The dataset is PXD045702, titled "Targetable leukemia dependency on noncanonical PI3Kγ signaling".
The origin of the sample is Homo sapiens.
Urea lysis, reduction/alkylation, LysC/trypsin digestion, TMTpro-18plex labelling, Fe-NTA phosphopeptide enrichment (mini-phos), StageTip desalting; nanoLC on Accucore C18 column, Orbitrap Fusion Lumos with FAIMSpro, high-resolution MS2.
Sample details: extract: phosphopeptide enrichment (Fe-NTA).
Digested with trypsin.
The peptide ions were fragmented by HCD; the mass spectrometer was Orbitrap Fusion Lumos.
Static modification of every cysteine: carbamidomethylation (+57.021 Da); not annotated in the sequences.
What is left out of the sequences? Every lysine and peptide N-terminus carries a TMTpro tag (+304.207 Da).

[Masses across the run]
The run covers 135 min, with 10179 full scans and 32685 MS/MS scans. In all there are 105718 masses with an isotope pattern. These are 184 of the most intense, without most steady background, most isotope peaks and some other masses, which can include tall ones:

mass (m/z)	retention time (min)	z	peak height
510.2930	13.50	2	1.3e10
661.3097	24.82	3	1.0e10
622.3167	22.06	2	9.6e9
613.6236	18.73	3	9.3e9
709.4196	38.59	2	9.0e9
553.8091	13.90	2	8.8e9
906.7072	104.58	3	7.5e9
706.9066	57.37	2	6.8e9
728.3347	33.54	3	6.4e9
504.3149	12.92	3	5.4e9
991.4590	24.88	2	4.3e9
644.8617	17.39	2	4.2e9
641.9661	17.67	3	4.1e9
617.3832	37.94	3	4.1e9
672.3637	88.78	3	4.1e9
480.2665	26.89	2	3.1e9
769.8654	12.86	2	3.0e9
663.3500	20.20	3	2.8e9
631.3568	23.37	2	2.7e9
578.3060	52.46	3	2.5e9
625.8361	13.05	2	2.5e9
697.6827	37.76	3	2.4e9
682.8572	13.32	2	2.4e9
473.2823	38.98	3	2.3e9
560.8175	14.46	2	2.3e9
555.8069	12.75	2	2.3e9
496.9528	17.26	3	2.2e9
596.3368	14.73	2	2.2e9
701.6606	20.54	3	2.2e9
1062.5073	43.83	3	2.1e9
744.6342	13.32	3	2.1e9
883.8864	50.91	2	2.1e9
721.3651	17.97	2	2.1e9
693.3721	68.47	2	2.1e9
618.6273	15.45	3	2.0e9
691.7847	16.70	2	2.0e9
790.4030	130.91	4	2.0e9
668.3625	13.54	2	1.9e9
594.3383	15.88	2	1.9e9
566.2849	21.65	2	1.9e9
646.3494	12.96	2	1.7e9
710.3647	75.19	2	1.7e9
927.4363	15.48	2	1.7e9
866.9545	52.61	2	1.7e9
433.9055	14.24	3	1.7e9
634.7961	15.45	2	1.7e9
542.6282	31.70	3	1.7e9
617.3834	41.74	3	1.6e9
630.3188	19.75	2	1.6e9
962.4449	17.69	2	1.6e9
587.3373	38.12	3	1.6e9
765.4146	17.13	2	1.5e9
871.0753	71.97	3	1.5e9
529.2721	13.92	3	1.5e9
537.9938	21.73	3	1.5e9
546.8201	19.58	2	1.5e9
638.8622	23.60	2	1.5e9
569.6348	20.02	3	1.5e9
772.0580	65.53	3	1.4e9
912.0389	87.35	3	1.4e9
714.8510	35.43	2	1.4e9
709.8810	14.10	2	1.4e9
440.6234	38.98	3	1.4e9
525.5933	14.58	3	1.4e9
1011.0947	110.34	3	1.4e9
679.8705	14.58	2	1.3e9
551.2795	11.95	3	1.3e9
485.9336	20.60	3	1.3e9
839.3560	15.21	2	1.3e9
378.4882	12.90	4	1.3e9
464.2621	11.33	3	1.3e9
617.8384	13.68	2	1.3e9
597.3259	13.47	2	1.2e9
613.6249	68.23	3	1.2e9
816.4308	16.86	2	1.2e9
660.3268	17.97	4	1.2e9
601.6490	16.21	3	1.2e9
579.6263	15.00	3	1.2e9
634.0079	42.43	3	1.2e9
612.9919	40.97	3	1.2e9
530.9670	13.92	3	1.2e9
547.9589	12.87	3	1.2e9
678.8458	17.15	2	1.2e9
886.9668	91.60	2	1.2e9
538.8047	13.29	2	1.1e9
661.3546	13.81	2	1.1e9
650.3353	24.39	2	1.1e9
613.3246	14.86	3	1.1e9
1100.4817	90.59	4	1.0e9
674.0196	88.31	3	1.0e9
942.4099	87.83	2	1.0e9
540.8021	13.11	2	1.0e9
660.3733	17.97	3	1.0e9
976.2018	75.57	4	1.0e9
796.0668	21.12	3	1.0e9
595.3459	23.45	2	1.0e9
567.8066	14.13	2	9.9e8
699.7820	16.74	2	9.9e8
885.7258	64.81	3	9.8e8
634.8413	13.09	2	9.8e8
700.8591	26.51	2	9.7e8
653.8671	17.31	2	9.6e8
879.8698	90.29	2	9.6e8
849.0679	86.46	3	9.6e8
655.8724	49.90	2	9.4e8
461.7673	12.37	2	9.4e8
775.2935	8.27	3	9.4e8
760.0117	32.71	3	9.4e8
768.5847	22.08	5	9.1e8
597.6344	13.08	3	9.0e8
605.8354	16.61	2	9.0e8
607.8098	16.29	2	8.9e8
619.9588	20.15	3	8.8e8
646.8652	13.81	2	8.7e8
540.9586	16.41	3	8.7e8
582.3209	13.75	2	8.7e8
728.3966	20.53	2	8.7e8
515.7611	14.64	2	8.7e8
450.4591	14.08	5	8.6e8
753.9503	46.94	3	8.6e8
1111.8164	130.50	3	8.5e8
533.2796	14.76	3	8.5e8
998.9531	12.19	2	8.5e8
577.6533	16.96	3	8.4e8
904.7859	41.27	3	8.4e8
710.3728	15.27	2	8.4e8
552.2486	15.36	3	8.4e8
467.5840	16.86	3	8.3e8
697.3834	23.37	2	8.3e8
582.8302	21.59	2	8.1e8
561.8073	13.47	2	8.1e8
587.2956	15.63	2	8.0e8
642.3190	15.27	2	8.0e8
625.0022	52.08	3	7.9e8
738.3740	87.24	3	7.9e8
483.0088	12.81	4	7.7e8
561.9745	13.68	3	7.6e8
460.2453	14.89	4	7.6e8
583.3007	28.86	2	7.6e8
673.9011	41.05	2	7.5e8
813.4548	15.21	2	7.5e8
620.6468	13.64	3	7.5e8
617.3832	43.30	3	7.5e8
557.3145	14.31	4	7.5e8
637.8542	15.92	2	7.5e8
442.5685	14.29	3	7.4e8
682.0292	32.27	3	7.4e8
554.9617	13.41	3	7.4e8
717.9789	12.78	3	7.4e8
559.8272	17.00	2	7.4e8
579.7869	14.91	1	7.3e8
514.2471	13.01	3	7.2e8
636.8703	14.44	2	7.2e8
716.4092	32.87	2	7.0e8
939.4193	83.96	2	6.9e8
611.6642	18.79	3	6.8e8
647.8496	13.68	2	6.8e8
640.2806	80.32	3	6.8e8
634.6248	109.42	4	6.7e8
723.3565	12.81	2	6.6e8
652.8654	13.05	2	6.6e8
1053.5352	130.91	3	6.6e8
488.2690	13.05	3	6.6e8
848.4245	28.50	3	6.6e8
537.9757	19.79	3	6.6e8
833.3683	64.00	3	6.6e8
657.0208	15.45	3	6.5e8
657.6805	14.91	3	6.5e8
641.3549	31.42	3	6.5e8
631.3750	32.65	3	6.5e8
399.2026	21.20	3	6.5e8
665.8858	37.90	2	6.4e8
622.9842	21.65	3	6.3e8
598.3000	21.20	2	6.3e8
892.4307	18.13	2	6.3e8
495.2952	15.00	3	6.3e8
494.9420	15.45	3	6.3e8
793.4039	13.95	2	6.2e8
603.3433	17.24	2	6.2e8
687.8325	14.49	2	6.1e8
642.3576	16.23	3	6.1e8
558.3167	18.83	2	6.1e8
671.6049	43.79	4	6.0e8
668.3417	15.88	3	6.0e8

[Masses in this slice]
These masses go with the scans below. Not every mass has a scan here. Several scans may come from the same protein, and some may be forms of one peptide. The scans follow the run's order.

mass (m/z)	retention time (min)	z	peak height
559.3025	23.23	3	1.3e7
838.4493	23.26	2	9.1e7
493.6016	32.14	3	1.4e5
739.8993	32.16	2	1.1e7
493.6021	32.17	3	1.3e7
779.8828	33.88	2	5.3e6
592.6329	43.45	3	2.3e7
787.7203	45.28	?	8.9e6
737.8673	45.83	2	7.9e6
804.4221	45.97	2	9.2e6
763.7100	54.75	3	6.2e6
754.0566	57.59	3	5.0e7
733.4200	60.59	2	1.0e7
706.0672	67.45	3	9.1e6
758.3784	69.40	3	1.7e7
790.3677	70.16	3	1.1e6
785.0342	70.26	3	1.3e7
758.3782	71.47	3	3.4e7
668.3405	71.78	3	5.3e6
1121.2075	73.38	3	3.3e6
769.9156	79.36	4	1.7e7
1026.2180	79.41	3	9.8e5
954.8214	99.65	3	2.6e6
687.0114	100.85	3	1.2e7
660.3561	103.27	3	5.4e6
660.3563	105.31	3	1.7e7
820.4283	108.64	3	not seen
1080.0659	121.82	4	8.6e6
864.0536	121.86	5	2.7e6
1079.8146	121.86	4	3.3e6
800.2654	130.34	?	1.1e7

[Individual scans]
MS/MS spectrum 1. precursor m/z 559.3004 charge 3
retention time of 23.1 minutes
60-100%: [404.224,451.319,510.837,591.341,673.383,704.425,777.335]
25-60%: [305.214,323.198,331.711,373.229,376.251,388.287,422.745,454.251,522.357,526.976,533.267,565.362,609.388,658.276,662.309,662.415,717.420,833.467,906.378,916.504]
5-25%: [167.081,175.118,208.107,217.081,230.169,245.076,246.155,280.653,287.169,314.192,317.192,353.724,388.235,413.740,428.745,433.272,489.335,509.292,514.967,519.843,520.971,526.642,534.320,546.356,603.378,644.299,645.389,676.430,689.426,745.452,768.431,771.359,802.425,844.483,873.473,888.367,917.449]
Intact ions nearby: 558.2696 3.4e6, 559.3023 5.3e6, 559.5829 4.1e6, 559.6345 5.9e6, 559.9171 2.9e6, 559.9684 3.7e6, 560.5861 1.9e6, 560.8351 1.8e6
Candidate peptides:
#1 QTGIET[Phospho]PNK | confident
Fragment annotation:
  305.214 tag ion
  323.198 y3-NH3 2+
  331.711 y3 2+
  373.229 y4-H3PO4 2+
  433.272 b1
  451.319 y1
  526.642 parent-H3PO4 3+
  526.976 parent-H3PO4 3+ isotope
  534.320 b2
  565.362 y2
  591.341 b3
  645.389 y3-NH3
  662.415 y3
  676.430 a4
  704.425 b4
  745.452 y4-H3PO4
  833.467 b5
  916.504 b6-H3PO4

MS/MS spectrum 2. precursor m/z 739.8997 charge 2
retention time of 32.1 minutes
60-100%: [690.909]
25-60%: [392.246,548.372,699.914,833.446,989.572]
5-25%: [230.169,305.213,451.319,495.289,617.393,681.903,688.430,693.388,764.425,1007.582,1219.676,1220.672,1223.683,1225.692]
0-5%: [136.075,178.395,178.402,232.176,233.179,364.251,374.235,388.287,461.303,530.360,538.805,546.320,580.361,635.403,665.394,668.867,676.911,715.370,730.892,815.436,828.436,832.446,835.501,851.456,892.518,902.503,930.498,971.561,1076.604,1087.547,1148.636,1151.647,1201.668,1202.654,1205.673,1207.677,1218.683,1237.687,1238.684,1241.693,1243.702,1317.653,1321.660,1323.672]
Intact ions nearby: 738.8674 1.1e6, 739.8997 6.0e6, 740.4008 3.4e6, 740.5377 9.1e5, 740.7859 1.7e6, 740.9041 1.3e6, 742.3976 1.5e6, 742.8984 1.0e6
Candidate peptides:
#1 SPGFAS[Phospho]PK | confident
Fragment annotation:
  305.213 tag ion
  364.251 a1
  392.246 b1
  451.319 y1
  461.303 a2
  495.289 y7-H3PO4 2+
  530.360 y2-H2O
  546.320 b3
  548.372 y2
  617.393 y3-H3PO4
  665.394 a4
  688.430 y4-H3PO4
  690.909 parent-H3PO4 2+
  693.388 b4
  715.370 y3
  730.892 parent-H2O 2+
  764.425 b5
  833.446 b6-H3PO4
  835.501 y5-H3PO4
  892.518 y6-H3PO4
  930.498 b7-H3PO4
  989.572 y7-H3PO4
  1087.547 y7

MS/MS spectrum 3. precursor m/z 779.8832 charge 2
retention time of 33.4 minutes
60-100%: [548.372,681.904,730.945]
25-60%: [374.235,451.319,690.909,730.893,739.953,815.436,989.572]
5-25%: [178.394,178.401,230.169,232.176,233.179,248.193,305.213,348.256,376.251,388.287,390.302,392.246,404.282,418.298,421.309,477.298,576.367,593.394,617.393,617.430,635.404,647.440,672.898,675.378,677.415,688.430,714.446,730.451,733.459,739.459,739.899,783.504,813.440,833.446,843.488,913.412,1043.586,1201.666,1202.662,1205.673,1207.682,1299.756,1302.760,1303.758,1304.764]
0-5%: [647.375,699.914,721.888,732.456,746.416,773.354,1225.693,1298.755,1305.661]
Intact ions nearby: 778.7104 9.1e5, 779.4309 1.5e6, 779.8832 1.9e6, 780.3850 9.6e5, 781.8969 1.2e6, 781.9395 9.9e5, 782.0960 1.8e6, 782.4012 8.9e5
Against scan 2, the neutral mass is about 79.97 Da heavier. Recurring here: that scan's y1 and y2. Moved by the same mass: scan 2's b4 to 773.354.
Candidate peptides:
#1 S[Phospho]PGFAS[Phospho]PK | confident
Fragment annotation:
  305.213 tag ion
  451.319 y1
  548.372 y2
  617.393 y3-H3PO4
  675.378 b4-H3PO4
  688.430 y4-H3PO4
  730.893 parent-H3PO4 2+
  746.416 b5-H3PO4
  773.354 b4
  913.412 b6-H3PO4
  989.572 y7-H3PO4

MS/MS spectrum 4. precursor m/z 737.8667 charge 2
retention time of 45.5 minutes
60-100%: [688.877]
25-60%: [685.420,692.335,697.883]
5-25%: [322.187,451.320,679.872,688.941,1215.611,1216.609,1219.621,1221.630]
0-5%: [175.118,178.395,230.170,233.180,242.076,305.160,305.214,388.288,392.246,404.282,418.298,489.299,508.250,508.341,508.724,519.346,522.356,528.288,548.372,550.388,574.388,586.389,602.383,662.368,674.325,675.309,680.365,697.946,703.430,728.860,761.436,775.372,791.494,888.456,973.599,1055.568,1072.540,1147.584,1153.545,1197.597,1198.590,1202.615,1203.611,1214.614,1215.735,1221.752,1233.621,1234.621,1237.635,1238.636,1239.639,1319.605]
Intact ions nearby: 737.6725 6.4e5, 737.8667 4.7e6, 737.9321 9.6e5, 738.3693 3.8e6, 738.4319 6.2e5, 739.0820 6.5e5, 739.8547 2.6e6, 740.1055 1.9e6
Candidate peptides:
#1 PSLT[Phospho]PSGEFR | confident
Fragment annotation:
  175.118 y1
  305.160 y2-NH3
  305.214 tag ion
  322.187 y2
  489.299 b2
  508.250 y4
  574.388 a3
  602.383 b3
  674.325 y6-H2O
  675.309 y6-NH3
  685.420 b4-H3PO4
  688.877 parent-H3PO4 2+
  692.335 y6
  728.860 parent-H2O 2+
  775.372 y7-H3PO4
  888.456 y8-H3PO4
  1055.568 b8-H3PO4
  1153.545 b8

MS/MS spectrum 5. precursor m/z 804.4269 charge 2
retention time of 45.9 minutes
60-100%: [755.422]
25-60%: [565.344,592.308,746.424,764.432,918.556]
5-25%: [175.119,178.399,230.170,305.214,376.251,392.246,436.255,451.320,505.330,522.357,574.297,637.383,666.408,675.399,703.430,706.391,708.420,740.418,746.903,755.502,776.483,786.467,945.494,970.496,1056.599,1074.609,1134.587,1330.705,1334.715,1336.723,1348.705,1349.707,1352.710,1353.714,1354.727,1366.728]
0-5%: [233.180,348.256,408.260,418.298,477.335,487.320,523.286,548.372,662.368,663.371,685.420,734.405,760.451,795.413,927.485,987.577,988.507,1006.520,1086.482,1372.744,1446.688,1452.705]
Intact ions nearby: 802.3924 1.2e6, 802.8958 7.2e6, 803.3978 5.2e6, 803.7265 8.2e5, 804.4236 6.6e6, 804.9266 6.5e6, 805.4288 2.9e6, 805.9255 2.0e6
Candidate peptides:
#1 MSS[Phospho]PLADAK | fairly confident
Fragment annotation:
  305.214 tag ion
  408.260 a1
  436.255 b1
  451.320 y1
  505.330 y2-NH3
  522.357 y2
  523.286 b2
  592.308 b3-H3PO4
  637.383 y3
  708.420 y4
  795.413 parent-H2O 2+
  918.556 y6
  987.577 y7-H3PO4
  988.507 b7-H3PO4
  1074.609 y8-H3PO4
  1086.482 b7

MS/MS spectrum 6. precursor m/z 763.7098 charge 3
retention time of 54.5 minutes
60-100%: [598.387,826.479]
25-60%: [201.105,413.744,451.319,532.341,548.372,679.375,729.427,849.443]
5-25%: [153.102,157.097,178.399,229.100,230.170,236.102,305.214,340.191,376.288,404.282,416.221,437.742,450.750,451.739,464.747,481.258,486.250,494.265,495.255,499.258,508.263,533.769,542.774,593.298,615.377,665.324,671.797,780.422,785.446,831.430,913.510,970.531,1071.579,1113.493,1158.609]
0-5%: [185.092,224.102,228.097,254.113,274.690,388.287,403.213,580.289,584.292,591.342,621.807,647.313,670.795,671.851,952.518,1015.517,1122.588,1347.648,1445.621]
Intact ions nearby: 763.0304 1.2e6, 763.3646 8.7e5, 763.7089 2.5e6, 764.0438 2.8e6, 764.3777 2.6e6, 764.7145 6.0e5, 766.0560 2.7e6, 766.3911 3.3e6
Candidate peptides:
#1 VQM[Oxidation]TS[Phospho]PSSTGSPMFK | confident
Fragment annotation:
  157.097 internal PS-CO
  185.092 internal PS
  201.105 internal PM-CO
  229.100 internal PM
  305.214 tag ion
  376.288 a1
  404.282 b1
  413.744 y4 2+
  451.319 y1
  532.341 b2
  598.387 y2
  615.377 b3-CH4SO
  671.851 y10 2+
  679.375 b3
  729.427 y3
  780.422 b4
  826.479 y4
  849.443 b5-H3PO4
  913.510 y5
  952.518 y6-H2O
  970.531 y6
  1071.579 y7
  1113.493 b7-H2O
  1158.609 y8
  1445.621 b11-H2O

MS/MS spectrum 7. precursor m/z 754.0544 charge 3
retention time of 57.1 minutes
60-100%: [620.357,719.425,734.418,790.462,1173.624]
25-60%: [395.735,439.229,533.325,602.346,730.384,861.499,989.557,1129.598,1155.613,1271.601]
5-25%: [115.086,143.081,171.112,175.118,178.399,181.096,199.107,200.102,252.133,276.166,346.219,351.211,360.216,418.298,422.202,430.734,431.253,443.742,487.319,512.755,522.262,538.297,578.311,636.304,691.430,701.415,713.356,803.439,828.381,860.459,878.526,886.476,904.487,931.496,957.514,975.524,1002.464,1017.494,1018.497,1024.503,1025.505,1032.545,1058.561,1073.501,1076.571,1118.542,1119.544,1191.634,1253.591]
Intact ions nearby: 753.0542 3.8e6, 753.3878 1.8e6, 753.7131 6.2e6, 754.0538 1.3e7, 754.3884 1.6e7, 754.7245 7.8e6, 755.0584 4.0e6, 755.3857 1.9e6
Candidate peptides:
#1 IDSVAAQPTATS[Phospho]PVVYTR | confident
Fragment annotation:
  115.086 internal AA-CO
  143.081 internal AA
  171.112 internal VA
  175.118 y1
  181.096 internal PT-H2O
  199.107 internal PT
  200.102 internal AQ
  276.166 y2
  418.298 b1
  422.202 y3-NH3
  439.229 y3
  533.325 b2
  538.297 y4
  602.346 b3-H2O
  620.357 b3
  636.304 y11 2+
  691.430 a4
  701.415 b4-H2O
  719.425 b4
  734.418 y6
  790.462 b5
  803.439 y7-H3PO4
  861.499 b6
  904.487 y8-H3PO4
  975.524 y9-H3PO4
  989.557 b7
  1002.464 y8
  1073.501 y9
  1076.571 y10-H3PO4
  1173.624 y11-H3PO4
  1253.591 y11-H2O
  1271.601 y11

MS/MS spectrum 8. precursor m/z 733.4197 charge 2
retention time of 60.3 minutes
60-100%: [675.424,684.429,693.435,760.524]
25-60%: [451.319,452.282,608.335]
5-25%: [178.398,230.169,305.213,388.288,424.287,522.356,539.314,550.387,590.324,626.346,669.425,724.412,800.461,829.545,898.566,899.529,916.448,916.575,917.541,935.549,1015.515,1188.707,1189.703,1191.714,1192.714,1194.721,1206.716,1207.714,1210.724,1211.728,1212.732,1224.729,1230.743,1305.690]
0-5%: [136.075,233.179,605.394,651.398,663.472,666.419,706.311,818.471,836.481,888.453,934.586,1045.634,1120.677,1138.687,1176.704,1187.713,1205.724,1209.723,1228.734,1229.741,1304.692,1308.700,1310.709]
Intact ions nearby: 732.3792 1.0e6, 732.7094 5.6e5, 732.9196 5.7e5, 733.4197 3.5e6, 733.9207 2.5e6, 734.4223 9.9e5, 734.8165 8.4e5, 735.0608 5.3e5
Candidate peptides:
#1 FSS[Phospho]PIVK | confident
Fragment annotation:
  305.213 tag ion
  424.287 a1
  451.319 y1
  452.282 b1
  539.314 b2
  550.387 y2
  608.335 b3-H3PO4
  663.472 y3
  684.429 parent-H3PO4 2+
  706.311 b3
  724.412 parent-H2O 2+
  760.524 y4
  818.471 b5-H3PO4
  829.545 y5-H3PO4
  888.453 a5
  916.448 b5
  916.575 y6-H3PO4
  917.541 b6-H3PO4
  1015.515 b6

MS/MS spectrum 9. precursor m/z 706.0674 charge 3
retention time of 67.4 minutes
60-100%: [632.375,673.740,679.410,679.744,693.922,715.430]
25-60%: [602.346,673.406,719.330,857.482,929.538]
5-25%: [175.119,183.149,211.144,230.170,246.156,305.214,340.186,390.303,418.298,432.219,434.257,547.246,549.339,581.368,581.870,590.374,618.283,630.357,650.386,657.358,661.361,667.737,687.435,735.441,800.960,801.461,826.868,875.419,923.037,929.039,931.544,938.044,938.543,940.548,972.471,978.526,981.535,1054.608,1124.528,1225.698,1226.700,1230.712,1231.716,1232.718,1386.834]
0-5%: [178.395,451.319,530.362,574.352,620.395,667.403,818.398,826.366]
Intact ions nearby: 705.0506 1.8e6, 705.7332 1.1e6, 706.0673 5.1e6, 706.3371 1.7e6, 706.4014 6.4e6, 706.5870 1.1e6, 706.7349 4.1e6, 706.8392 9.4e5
Candidate peptides:
#1 LMT[Phospho]PKPVSIATNR | confident
Fragment annotation:
  175.119 y1
  305.214 tag ion
  390.303 a1
  418.298 b1
  549.339 b2
  581.368 b5-H3PO4 2+
  581.870 b5-H3PO4 2+ isotope
  630.357 b5 2+
  632.375 b3-H3PO4
  661.361 y6
  673.406 parent-H3PO4 3+
  673.740 parent-H3PO4 3+ isotope
  693.922 y10 2+
  735.441 y11-H3PO4 2+
  800.960 y12-H3PO4 2+
  801.461 y12-H3PO4 2+ isotope
  857.482 y8
  1386.834 y10

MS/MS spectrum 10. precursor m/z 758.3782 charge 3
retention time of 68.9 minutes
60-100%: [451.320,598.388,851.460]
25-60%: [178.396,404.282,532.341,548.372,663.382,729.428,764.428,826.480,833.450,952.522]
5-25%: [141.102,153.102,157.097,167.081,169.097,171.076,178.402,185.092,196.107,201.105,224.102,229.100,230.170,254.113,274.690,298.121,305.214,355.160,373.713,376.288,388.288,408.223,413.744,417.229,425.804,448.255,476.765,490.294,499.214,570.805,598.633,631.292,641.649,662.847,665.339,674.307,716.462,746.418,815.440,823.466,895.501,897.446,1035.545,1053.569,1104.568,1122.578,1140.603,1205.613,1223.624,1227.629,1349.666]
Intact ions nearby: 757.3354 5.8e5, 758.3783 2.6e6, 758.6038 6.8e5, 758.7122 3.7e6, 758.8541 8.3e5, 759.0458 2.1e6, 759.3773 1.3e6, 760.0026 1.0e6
Against scan 6, the neutral mass is about 15.99 Da lighter. Shared peaks include scan 6's b1, b2, y1, y2, y3, y4 and y4 2+. Moved by the same mass: that scan's b3 to 663.382, b4 to 764.428.
Candidate peptides:
#1 VQMTSPSSTGS[Phospho]PMFK | confident
Fragment annotation:
  157.097 internal SP-CO
  167.081 internal SP-H2O
  185.092 internal SP
  201.105 internal PM-CO
  229.100 internal PM
  305.214 tag ion
  376.288 a1
  404.282 b1
  413.744 y4 2+
  448.255 y5-H3PO4 2+
  451.320 y1
  476.765 y6-H3PO4 2+
  532.341 b2
  570.805 y8-H3PO4 2+
  598.388 y2
  662.847 y10-H3PO4 2+
  663.382 b3
  729.428 y3
  746.418 b4-H2O
  764.428 b4
  823.466 a5
  826.480 y4
  833.450 b5-H2O
  851.460 b5
  895.501 y5-H3PO4
  952.522 y6-H3PO4
  1035.545 b7
  1053.569 y7-H3PO4
  1104.568 b8-H2O
  1122.578 b8
  1140.603 y8-H3PO4
  1205.613 b9-H2O
  1223.624 b9
  1227.629 y9-H3PO4
  1349.666 b11-H3PO4

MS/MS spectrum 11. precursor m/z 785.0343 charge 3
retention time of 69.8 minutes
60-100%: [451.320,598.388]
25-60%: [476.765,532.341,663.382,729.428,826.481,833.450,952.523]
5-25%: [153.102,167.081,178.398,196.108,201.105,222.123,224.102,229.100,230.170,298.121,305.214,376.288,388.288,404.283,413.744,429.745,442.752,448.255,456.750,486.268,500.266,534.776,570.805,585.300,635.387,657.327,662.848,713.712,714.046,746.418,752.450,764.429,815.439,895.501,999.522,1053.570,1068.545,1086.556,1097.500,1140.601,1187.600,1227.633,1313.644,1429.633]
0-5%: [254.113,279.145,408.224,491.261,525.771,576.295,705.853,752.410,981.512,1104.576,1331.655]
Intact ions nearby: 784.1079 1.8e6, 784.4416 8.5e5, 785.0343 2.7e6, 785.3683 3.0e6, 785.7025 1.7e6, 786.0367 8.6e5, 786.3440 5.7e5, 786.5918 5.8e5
Against scan 10, the neutral mass is about 79.97 Da heavier. Recurring here: scan 10's b2, b3, b4, y1, y2, y3, y4 and y4 2+.
Candidate peptides:
#1 VQMTS[Phospho]PSSTGS[Phospho]PMFK | confident
Fragment annotation:
  201.105 internal PM-CO
  229.100 internal PM
  305.214 tag ion
  376.288 a1
  404.283 b1
  413.744 y4 2+
  448.255 y5-H3PO4 2+
  451.320 y1
  476.765 y6-H3PO4 2+
  532.341 b2
  570.805 y8-H3PO4 2+
  598.388 y2
  635.387 a3
  662.848 y10-H3PO4 2+
  663.382 b3
  729.428 y3
  746.418 b4-H2O
  764.429 b4
  826.481 y4
  833.450 b5-H3PO4
  895.501 y5-H3PO4
  952.523 y6-H3PO4
  1053.570 y7-H3PO4
  1097.500 b7-H2O
  1104.576 b8-H3PO4
  1140.601 y8-H3PO4
  1227.633 y9-H3PO4
  1429.633 b11-H3PO4

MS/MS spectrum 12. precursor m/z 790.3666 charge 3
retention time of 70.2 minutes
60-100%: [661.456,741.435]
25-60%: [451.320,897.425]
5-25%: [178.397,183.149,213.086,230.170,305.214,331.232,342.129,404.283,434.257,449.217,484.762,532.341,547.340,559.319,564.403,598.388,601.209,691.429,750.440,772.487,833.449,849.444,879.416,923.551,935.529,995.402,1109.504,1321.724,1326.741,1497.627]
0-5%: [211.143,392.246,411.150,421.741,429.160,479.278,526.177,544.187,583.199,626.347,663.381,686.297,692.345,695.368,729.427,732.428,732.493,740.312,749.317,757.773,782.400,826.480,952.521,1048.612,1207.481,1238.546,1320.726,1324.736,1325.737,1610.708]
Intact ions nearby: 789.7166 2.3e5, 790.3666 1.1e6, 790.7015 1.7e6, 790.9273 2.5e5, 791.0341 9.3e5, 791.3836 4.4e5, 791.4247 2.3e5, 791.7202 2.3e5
Compared with scan 6, the neutral mass is about 79.97 Da heavier. Recurring here: that scan's b1, b2, y1 and y2.
Candidate peptides:
#1 VQMTS[Phospho]PSSTGS[Phospho]PM[Oxidation]FK | tentative
#2 VQMT[Phospho]SPSSTGS[Phospho]PM[Oxidation]FK | doubtful
Fragment annotation (top candidate):
  305.214 tag ion
  404.283 b1
  421.741 y4 2+
  451.320 y1
  484.762 y6-H3PO4 2+
  532.341 b2
  598.388 y2
  663.381 b3
  833.449 b5-H3PO4

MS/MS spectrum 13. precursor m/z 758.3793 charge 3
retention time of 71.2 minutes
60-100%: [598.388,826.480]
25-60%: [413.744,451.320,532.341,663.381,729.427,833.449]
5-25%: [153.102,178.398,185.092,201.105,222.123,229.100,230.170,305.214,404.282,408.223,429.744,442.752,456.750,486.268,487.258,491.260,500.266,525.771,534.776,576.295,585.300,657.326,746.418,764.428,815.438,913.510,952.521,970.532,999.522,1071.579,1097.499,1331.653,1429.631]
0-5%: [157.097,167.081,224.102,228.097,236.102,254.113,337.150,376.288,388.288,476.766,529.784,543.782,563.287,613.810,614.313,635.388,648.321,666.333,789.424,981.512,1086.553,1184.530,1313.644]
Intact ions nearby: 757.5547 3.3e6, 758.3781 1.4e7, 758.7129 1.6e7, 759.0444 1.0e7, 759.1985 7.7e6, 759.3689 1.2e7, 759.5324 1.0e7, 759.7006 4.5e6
The same precursor as scan 10, but 2 min later. A modification may sit on another residue here, which would move the fragments between the two sites. Shared peaks include scan 10's b2, b3, b4, y1, y2, y3, y4 and y4 2+.
Candidate peptides:
#1 VQMTS[Phospho]PSSTGSPMFK | confident
Fragment annotation:
  157.097 internal PS-CO
  167.081 internal PS-H2O
  185.092 internal PS
  201.105 internal PM-CO
  229.100 internal PM
  305.214 tag ion
  376.288 a1
  404.282 b1
  413.744 y4 2+
  451.320 y1
  476.766 y6-H2O 2+
  532.341 b2
  598.388 y2
  635.388 a3
  663.381 b3
  729.427 y3
  746.418 b4-H2O
  764.428 b4
  826.480 y4
  833.449 b5-H3PO4
  913.510 y5
  952.521 y6-H2O
  970.532 y6
  1071.579 y7
  1097.499 b7-H2O
  1184.530 b8-H2O
  1429.631 b11-H2O

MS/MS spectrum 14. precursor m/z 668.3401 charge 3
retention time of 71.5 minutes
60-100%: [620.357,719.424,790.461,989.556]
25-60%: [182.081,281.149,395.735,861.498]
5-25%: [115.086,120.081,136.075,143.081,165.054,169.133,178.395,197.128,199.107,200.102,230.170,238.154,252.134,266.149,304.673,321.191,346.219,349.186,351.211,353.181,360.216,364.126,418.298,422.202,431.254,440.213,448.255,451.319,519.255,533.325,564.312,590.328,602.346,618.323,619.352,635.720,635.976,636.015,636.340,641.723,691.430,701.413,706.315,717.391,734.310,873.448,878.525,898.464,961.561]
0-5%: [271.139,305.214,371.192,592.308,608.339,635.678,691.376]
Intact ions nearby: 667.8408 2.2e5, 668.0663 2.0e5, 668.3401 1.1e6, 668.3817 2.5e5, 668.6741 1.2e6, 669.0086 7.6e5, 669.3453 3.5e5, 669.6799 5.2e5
Compared with scan 7, the neutral mass is about 257.14 Da lighter. The peaks in common include that scan's b1, b2, b3, b4, b5, b6 and b7. Shifted by that mass: that scan's y3 to 182.081 (y1 here), y4 to 281.149 (y2 here).
Candidate peptides:
#1 IDSVAAQPTATS[Phospho]PVVY | leaning
#2 IDSVAAQPT[Phospho]ATSPVVY | doubtful
#3 IDSVAAQPTAT[Phospho]SPVVY | doubtful
Fragment annotation (top candidate):
  115.086 internal AA-CO
  136.075 immonium Y
  143.081 internal AA
  169.133 internal PV-CO
  182.081 y1
  197.128 internal PV
  199.107 internal PT
  200.102 internal AQ
  271.139 internal AAQ
  281.149 y2
  305.214 tag ion
  364.126 internal S[Phospho]PV
  371.192 internal PTAT
  418.298 b1
  533.325 b2
  602.346 b3-H2O
  620.357 b3
  635.678 parent-H3PO4 3+
  636.015 parent-H3PO4 3+ isotope
  691.430 a4
  701.413 b4-H2O
  719.424 b4
  790.461 b5
  861.498 b6
  961.561 a7
  989.556 b7

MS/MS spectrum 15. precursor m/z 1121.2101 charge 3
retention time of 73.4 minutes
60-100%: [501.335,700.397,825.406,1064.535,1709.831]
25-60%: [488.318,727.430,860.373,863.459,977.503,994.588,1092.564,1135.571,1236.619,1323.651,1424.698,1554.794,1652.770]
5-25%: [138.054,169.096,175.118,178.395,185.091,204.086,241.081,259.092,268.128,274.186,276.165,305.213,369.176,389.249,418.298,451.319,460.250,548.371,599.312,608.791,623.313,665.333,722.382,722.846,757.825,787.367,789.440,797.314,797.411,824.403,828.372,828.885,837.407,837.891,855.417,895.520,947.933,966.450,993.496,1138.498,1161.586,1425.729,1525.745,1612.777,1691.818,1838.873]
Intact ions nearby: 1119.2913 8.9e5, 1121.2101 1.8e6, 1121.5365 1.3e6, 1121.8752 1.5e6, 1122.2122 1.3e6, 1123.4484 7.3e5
Candidate peptides:
#1 IT[Phospho]PEPAVSNTEEPSTTSTASNYPDVLTR | confident
Fragment annotation:
  169.096 internal PA
  175.118 y1
  185.091 internal PS
  241.081 internal EE-H2O
  259.092 internal EE
  276.165 y2
  305.213 tag ion
  389.249 y3
  418.298 b1
  488.318 y4
  501.335 b2-H3PO4
  599.312 b2
  700.397 y6
  727.430 b4-H3PO4
  797.411 a4
  825.406 b4
  855.417 y16 2+
  863.459 y7
  895.520 b6-H3PO4
  977.503 y8
  993.496 b6
  994.588 b7-H3PO4
  1064.535 y9
  1092.564 b7
  1135.571 y10
  1161.586 b8-H2O
  1236.619 y11
  1323.651 y12
  1424.698 y13
  1525.745 y14
  1554.794 b12-H3PO4
  1612.777 y15
  1652.770 b12
  1691.818 y16-H2O
  1709.831 y16
  1838.873 y17

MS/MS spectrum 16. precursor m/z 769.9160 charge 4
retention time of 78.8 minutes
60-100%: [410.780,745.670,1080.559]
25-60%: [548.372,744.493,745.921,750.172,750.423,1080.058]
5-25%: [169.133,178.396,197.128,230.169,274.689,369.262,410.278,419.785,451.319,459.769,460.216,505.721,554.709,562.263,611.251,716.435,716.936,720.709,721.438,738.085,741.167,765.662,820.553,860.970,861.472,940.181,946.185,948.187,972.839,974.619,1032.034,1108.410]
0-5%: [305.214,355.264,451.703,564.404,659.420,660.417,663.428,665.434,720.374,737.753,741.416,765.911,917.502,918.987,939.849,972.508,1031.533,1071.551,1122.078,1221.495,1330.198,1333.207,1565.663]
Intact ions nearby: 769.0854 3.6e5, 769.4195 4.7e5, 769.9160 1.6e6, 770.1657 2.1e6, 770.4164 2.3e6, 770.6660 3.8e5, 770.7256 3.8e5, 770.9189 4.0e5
Candidate peptides:
#1 KT[Phospho]PPEDCEGPFRPAEILK | fairly confident
Fragment annotation:
  305.214 tag ion
  369.262 b1 2+
  410.780 b2-H3PO4 2+
  451.319 y1
  459.769 b2 2+
  564.404 y2
  716.435 y10 2+
  716.936 y10 2+ isotope
  720.374 y16 3+
  765.662 parent-NH3 4+
  765.911 parent-NH3 4+ isotope
  820.553 b2-H3PO4
  860.970 y12 2+
  974.619 y6
  1031.533 y15 2+
  1071.551 y16-NH3 2+
  1080.058 y16 2+

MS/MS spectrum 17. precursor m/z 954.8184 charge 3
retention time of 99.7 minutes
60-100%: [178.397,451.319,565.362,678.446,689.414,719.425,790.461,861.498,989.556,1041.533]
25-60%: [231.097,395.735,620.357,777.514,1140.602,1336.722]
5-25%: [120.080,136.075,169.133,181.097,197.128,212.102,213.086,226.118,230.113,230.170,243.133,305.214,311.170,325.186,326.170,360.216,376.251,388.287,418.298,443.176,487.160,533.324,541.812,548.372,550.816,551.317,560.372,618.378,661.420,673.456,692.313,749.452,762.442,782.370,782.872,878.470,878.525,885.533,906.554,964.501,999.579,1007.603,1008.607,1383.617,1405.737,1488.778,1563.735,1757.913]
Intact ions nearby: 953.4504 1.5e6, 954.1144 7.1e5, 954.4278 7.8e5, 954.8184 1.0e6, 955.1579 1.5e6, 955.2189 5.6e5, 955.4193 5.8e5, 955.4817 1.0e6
Against scan 7, this peptide measures about 602.29 Da heavier. Recurring here: that scan's b1, b2, b3, b4, b5, b6 and b7. Moved by the same mass: scan 7's y2 to 878.470 (y8 here), y3 to 1041.533 (y9 here), y4 to 1140.602 (y10 here), y6 to 1336.722 (y12 here).
Candidate peptides:
#1 IDSVAAQPTATS[Phospho]PVVYTRPAISSF | leaning
#2 IDSVAAQPT[Phospho]ATSPVVYTRPAISSF | doubtful
Fragment annotation (top candidate):
  120.080 immonium F
  136.075 immonium Y
  305.214 tag ion
  418.298 b1
  533.324 b2
  620.357 b3
  719.425 b4
  790.461 b5
  861.498 b6
  878.470 y8
  989.556 b7
  1041.533 y9
  1140.602 y10
  1336.722 y12
  1405.737 y13-H3PO4

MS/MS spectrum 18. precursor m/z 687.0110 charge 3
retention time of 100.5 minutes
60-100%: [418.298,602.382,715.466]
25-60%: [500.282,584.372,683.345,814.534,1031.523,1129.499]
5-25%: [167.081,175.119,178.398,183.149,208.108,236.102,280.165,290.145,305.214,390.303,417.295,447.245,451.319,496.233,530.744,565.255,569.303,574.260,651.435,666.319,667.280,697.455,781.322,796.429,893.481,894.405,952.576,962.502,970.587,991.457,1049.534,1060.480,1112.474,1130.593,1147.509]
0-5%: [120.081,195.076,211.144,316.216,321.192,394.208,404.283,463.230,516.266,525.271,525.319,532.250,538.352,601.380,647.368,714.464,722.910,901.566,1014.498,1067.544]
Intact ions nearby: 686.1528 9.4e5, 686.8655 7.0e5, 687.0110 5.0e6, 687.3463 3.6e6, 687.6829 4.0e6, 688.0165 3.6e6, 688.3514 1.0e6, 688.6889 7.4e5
Candidate peptides:
#1 IPSIVSS[Phospho]PLNS[Phospho]PLDR | confident
Fragment annotation:
  175.119 y1
  183.149 internal PL-CO
  211.144 internal PL
  290.145 y2
  305.214 tag ion
  390.303 a1
  418.298 b1
  447.245 y8-H3PO4 2+
  496.233 y8 2+
  500.282 y4
  530.744 y9-H3PO4 2+
  569.303 y5-H3PO4
  574.260 y10-H3PO4 2+
  584.372 b3-H2O
  602.382 b3
  667.280 y5
  683.345 y6-H3PO4
  697.455 b4-H2O
  715.466 b4
  781.322 y6
  796.429 y7-H3PO4
  814.534 b5
  893.481 y8-H3PO4
  894.405 y7
  901.566 b6
  970.587 b7-H3PO4
  991.457 y8
  1060.480 y9-H3PO4
  1147.509 y10-H3PO4

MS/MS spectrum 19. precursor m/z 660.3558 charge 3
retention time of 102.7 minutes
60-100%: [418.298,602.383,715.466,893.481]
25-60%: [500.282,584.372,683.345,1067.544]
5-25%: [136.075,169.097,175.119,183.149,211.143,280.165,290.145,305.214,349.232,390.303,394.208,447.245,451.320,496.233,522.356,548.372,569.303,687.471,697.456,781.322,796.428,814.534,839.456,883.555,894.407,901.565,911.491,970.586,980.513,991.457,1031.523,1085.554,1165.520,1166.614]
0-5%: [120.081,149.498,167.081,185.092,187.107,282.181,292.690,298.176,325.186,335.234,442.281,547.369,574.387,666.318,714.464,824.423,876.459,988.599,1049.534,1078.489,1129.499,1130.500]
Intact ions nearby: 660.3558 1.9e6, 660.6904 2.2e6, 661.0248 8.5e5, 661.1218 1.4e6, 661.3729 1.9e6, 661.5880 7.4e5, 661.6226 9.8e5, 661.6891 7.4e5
Relative to scan 18, the neutral mass is about 79.97 Da lighter. Shared peaks include scan 18's b6, y1, y2, y4, y6, y7, y8 and y8 2+.
Candidate peptides:
#1 IPSIVSSPLNS[Phospho]PLDR | confident
Fragment annotation:
  167.081 internal PS-H2O
  169.097 internal VS-H2O
  175.119 y1
  183.149 internal PL-CO
  185.092 internal PS
  187.107 internal VS
  211.143 internal PL
  280.165 internal PSI-H2O
  290.145 y2
  298.176 internal PSI
  305.214 tag ion
  325.186 internal PLN
  390.303 a1
  418.298 b1
  447.245 y8-H3PO4 2+
  496.233 y8 2+
  500.282 y4
  569.303 y5-H3PO4
  574.387 a3
  584.372 b3-H2O
  602.383 b3
  683.345 y6-H3PO4
  687.471 a4
  697.456 b4-H2O
  715.466 b4
  781.322 y6
  796.428 y7-H3PO4
  814.534 b5
  883.555 b6-H2O
  893.481 y8-H3PO4
  894.407 y7
  901.565 b6
  970.586 b7-H2O
  980.513 y9-H3PO4
  988.599 b7
  991.457 y8
  1067.544 y10-H3PO4
  1078.489 y9
  1165.520 y10
  1166.614 y11-H3PO4

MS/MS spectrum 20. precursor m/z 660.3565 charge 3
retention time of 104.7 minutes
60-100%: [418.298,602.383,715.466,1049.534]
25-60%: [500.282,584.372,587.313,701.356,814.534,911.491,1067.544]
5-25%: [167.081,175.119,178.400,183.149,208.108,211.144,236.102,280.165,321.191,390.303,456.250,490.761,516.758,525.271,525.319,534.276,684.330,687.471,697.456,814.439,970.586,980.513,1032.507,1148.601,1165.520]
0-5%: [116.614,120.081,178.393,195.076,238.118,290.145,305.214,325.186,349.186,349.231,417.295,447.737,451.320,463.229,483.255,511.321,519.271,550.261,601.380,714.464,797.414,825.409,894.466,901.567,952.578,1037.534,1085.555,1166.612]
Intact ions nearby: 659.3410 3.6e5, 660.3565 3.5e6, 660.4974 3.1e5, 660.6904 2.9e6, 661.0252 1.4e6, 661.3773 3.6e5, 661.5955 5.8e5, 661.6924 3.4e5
Same precursor as scan 19, but 2 min later. A modification may sit on another residue here, which would move the fragments between the two sites. The peaks in common include scan 19's b3, b4, b5, b6, y1, y2, y4 and y10.
Candidate peptides:
#1 IPSIVSS[Phospho]PLNSPLDR | confident
Fragment annotation:
  175.119 y1
  183.149 internal PL-CO
  211.144 internal PL
  290.145 y2
  305.214 tag ion
  325.186 internal PLN
  390.303 a1
  418.298 b1
  447.737 y8-NH3 2+
  456.250 y8 2+
  483.255 y4-NH3
  490.761 y9-H3PO4 2+
  500.282 y4
  534.276 y10-H3PO4 2+
  584.372 b3-H2O
  587.313 y5
  602.383 b3
  684.330 y6-NH3
  687.471 a4
  697.456 b4-H2O
  701.356 y6
  715.466 b4
  797.414 y7-NH3
  814.439 y7
  814.534 b5
  894.466 y8-NH3
  901.567 b6
  911.491 y8
  970.586 b7-H3PO4
  980.513 y9-H3PO4
  1067.544 y10-H3PO4
  1165.520 y10
  1166.612 y11-H3PO4

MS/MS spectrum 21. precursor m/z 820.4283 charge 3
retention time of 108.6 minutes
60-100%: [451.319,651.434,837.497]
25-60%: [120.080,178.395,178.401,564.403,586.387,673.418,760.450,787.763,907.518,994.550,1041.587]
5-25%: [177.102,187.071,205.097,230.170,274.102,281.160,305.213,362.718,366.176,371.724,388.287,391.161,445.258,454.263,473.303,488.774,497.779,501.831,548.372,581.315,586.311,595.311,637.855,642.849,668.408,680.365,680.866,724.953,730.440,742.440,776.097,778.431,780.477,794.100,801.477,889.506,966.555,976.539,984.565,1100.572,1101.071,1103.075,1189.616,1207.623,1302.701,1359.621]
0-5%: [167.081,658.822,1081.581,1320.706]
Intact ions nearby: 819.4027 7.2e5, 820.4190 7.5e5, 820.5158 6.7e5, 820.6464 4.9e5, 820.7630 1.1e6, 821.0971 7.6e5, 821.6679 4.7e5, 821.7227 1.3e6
Candidate peptides:
#1 PAISSFSSS[Phospho]GIGFGESLK | fairly confident
Fragment annotation:
  120.080 immonium F
  177.102 internal GF-CO
  187.071 internal GE
  205.097 internal GF
  274.102 internal GES
  305.213 tag ion
  391.161 internal GFGE
  451.319 y1
  473.303 b2
  564.403 y2
  586.387 b3
  651.434 y3
  673.418 b4
  742.440 b5-H2O
  760.450 b5
  780.477 y4
  787.763 parent-H3PO4 3+
  837.497 y5
  889.506 b6-H2O
  907.518 b6
  966.555 y6-H2O
  976.539 b7-H2O
  984.565 y6
  994.550 b7
  1041.587 y7
  1081.581 b8
  1207.623 b10-H3PO4
  1320.706 b11-H3PO4

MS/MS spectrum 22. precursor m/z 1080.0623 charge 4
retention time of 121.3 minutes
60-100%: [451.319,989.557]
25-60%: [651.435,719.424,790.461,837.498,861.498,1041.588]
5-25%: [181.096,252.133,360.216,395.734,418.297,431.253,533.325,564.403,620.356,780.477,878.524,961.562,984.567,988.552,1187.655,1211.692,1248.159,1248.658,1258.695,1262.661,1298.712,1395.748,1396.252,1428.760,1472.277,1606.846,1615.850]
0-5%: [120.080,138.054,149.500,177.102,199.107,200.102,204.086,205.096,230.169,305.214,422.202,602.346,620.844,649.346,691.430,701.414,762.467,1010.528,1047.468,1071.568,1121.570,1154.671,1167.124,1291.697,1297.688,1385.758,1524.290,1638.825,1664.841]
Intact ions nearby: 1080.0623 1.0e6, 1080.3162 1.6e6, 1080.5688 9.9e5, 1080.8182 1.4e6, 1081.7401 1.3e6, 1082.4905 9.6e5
Candidate peptides:
#1 IDSVAAQPTATS[Phospho]PVVYTRPAISSFSSSGIGFGESLK picked at isotope +1 | fairly confident
#2 IDSVAAQPTAT[Phospho]SPVVYTRPAISSFSSSGIGFGESLK picked at isotope +1 | doubtful
Fragment annotation (top candidate):
  120.080 immonium F
  177.102 internal GF-CO
  181.096 internal PT-H2O
  199.107 internal PT
  200.102 internal AQ
  205.096 internal GF
  305.214 tag ion
  418.297 b1
  451.319 y1
  533.325 b2
  564.403 y2
  602.346 b3-H2O
  620.356 b3
  651.435 y3
  691.430 a4
  701.414 b4-H2O
  719.424 b4
  762.467 y4-H2O
  780.477 y4
  790.461 b5
  837.498 y5
  861.498 b6
  961.562 a7
  984.567 y6
  989.557 b7
  1041.588 y7
  1121.570 b18 2+
  1154.671 y8
  1187.655 b9
  1211.692 y9
  1248.159 y21 2+
  1248.658 y21 2+ isotope
  1258.695 b10
  1297.688 y22 2+
  1385.758 y11
  1395.748 y24 2+
  1396.252 y24 2+ isotope
  1428.760 b12-H3PO4

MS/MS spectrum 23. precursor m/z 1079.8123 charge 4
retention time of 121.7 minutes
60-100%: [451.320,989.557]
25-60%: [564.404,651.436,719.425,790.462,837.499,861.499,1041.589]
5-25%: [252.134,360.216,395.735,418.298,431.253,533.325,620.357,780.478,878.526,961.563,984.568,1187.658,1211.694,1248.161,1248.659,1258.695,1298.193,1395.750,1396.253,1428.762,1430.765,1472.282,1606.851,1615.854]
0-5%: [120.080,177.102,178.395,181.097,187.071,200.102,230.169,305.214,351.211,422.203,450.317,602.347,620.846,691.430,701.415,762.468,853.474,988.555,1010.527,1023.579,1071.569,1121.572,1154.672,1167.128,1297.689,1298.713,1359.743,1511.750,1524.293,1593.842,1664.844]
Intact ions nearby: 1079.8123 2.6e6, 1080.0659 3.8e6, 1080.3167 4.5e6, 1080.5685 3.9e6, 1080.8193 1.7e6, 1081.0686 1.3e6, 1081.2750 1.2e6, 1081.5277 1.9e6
Compared with scan 21, the neutral mass is about 1856.96 Da heavier. Shared peaks include that scan's y1, y2, y3, y4, y5, y6 and y7.
Candidate peptides:
#1 IDSVAAQPTATS[Phospho]PVVYTRPAISSFSSSGIGFGESLK | confident
Fragment annotation:
  120.080 immonium F
  187.071 internal GE
  200.102 internal AQ
  305.214 tag ion
  418.298 b1
  451.320 y1
  533.325 b2
  564.404 y2
  602.347 b3-H2O
  620.357 b3
  651.436 y3
  691.430 a4
  701.415 b4-H2O
  719.425 b4
  762.468 y4-H2O
  780.478 y4
  790.462 b5
  837.499 y5
  861.499 b6
  961.563 a7
  984.568 y6
  989.557 b7
  1023.579 y7-H2O
  1041.589 y7
  1121.572 b18 2+
  1154.672 y8
  1187.658 b9
  1211.694 y9
  1248.161 y21 2+
  1248.659 y21 2+ isotope
  1258.695 b10
  1297.689 y22 2+
  1298.193 y22 2+ isotope
  1359.743 b11
  1395.750 y24 2+
  1396.253 y24 2+ isotope
  1428.762 b12-H3PO4

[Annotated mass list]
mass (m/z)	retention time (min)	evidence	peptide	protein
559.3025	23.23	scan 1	QTGIET[Phospho]PNK	NUP153
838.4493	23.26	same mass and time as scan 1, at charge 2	QTGIET[Phospho]PNK	NUP153
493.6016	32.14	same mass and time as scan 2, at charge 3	SPGFAS[Phospho]PK	NUP153
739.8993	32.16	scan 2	SPGFAS[Phospho]PK	NUP153
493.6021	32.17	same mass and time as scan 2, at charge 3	SPGFAS[Phospho]PK	NUP153
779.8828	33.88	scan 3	S[Phospho]PGFAS[Phospho]PK	NUP153
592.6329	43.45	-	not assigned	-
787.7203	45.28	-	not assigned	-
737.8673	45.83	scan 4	PSLT[Phospho]PSGEFR	NUP153
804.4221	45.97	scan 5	MSS[Phospho]PLADAK	NUP153
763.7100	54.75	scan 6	VQM[Oxidation]TS[Phospho]PSSTGSPMFK	NUP153
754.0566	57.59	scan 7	IDSVAAQPTATS[Phospho]PVVYTR	NUP153
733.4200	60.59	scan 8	FSS[Phospho]PIVK	NUP153
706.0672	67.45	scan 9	LMT[Phospho]PKPVSIATNR	NUP153
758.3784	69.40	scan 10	VQMTSPSSTGS[Phospho]PMFK	NUP153
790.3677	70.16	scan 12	VQMTS[Phospho]PSSTGS[Phospho]PM[Oxidation]FK (uncertain)	NUP153, if the peptide is right
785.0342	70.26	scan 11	VQMTS[Phospho]PSSTGS[Phospho]PMFK	NUP153
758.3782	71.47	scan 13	VQMTS[Phospho]PSSTGSPMFK	NUP153
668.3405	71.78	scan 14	IDSVAAQPTATS[Phospho]PVVY (site uncertain)	NUP153
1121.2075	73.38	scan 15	IT[Phospho]PEPAVSNTEEPSTTSTASNYPDVLTR	NUP153
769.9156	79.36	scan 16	KT[Phospho]PPEDCEGPFRPAEILK	NUP153
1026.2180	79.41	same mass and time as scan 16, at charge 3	KT[Phospho]PPEDCEGPFRPAEILK	NUP153
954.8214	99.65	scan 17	IDSVAAQPTATS[Phospho]PVVYTRPAISSF (site uncertain)	NUP153
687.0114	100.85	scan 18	IPSIVSS[Phospho]PLNS[Phospho]PLDR	NUP153
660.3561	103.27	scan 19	IPSIVSSPLNS[Phospho]PLDR	NUP153
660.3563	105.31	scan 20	IPSIVSS[Phospho]PLNSPLDR	NUP153
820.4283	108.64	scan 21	PAISSFSSS[Phospho]GIGFGESLK	NUP153
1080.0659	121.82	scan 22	IDSVAAQPTATS[Phospho]PVVYTRPAISSFSSSGIGFGESLK picked at isotope +1 (site uncertain)	NUP153
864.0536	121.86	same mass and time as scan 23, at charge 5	IDSVAAQPTATS[Phospho]PVVYTRPAISSFSSSGIGFGESLK	NUP153
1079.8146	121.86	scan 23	IDSVAAQPTATS[Phospho]PVVYTRPAISSFSSSGIGFGESLK	NUP153
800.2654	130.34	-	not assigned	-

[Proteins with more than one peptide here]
- Scans 1, 2, 3, 4, 5, 6, 7, 8, 9, 10, 11, 13, 14, 15, 16, 17, 18, 19, 20, 21, 22 and 23: 15 peptides of Nuclear pore complex protein Nup153 (NUP153, P49790). These scans cover residues 101-128, 318-326, 328-342, 367-379, 385-394, 512-533, 587-604, 614-657 and 694-702 of its 1475 residues. Scan 12 may belong here too.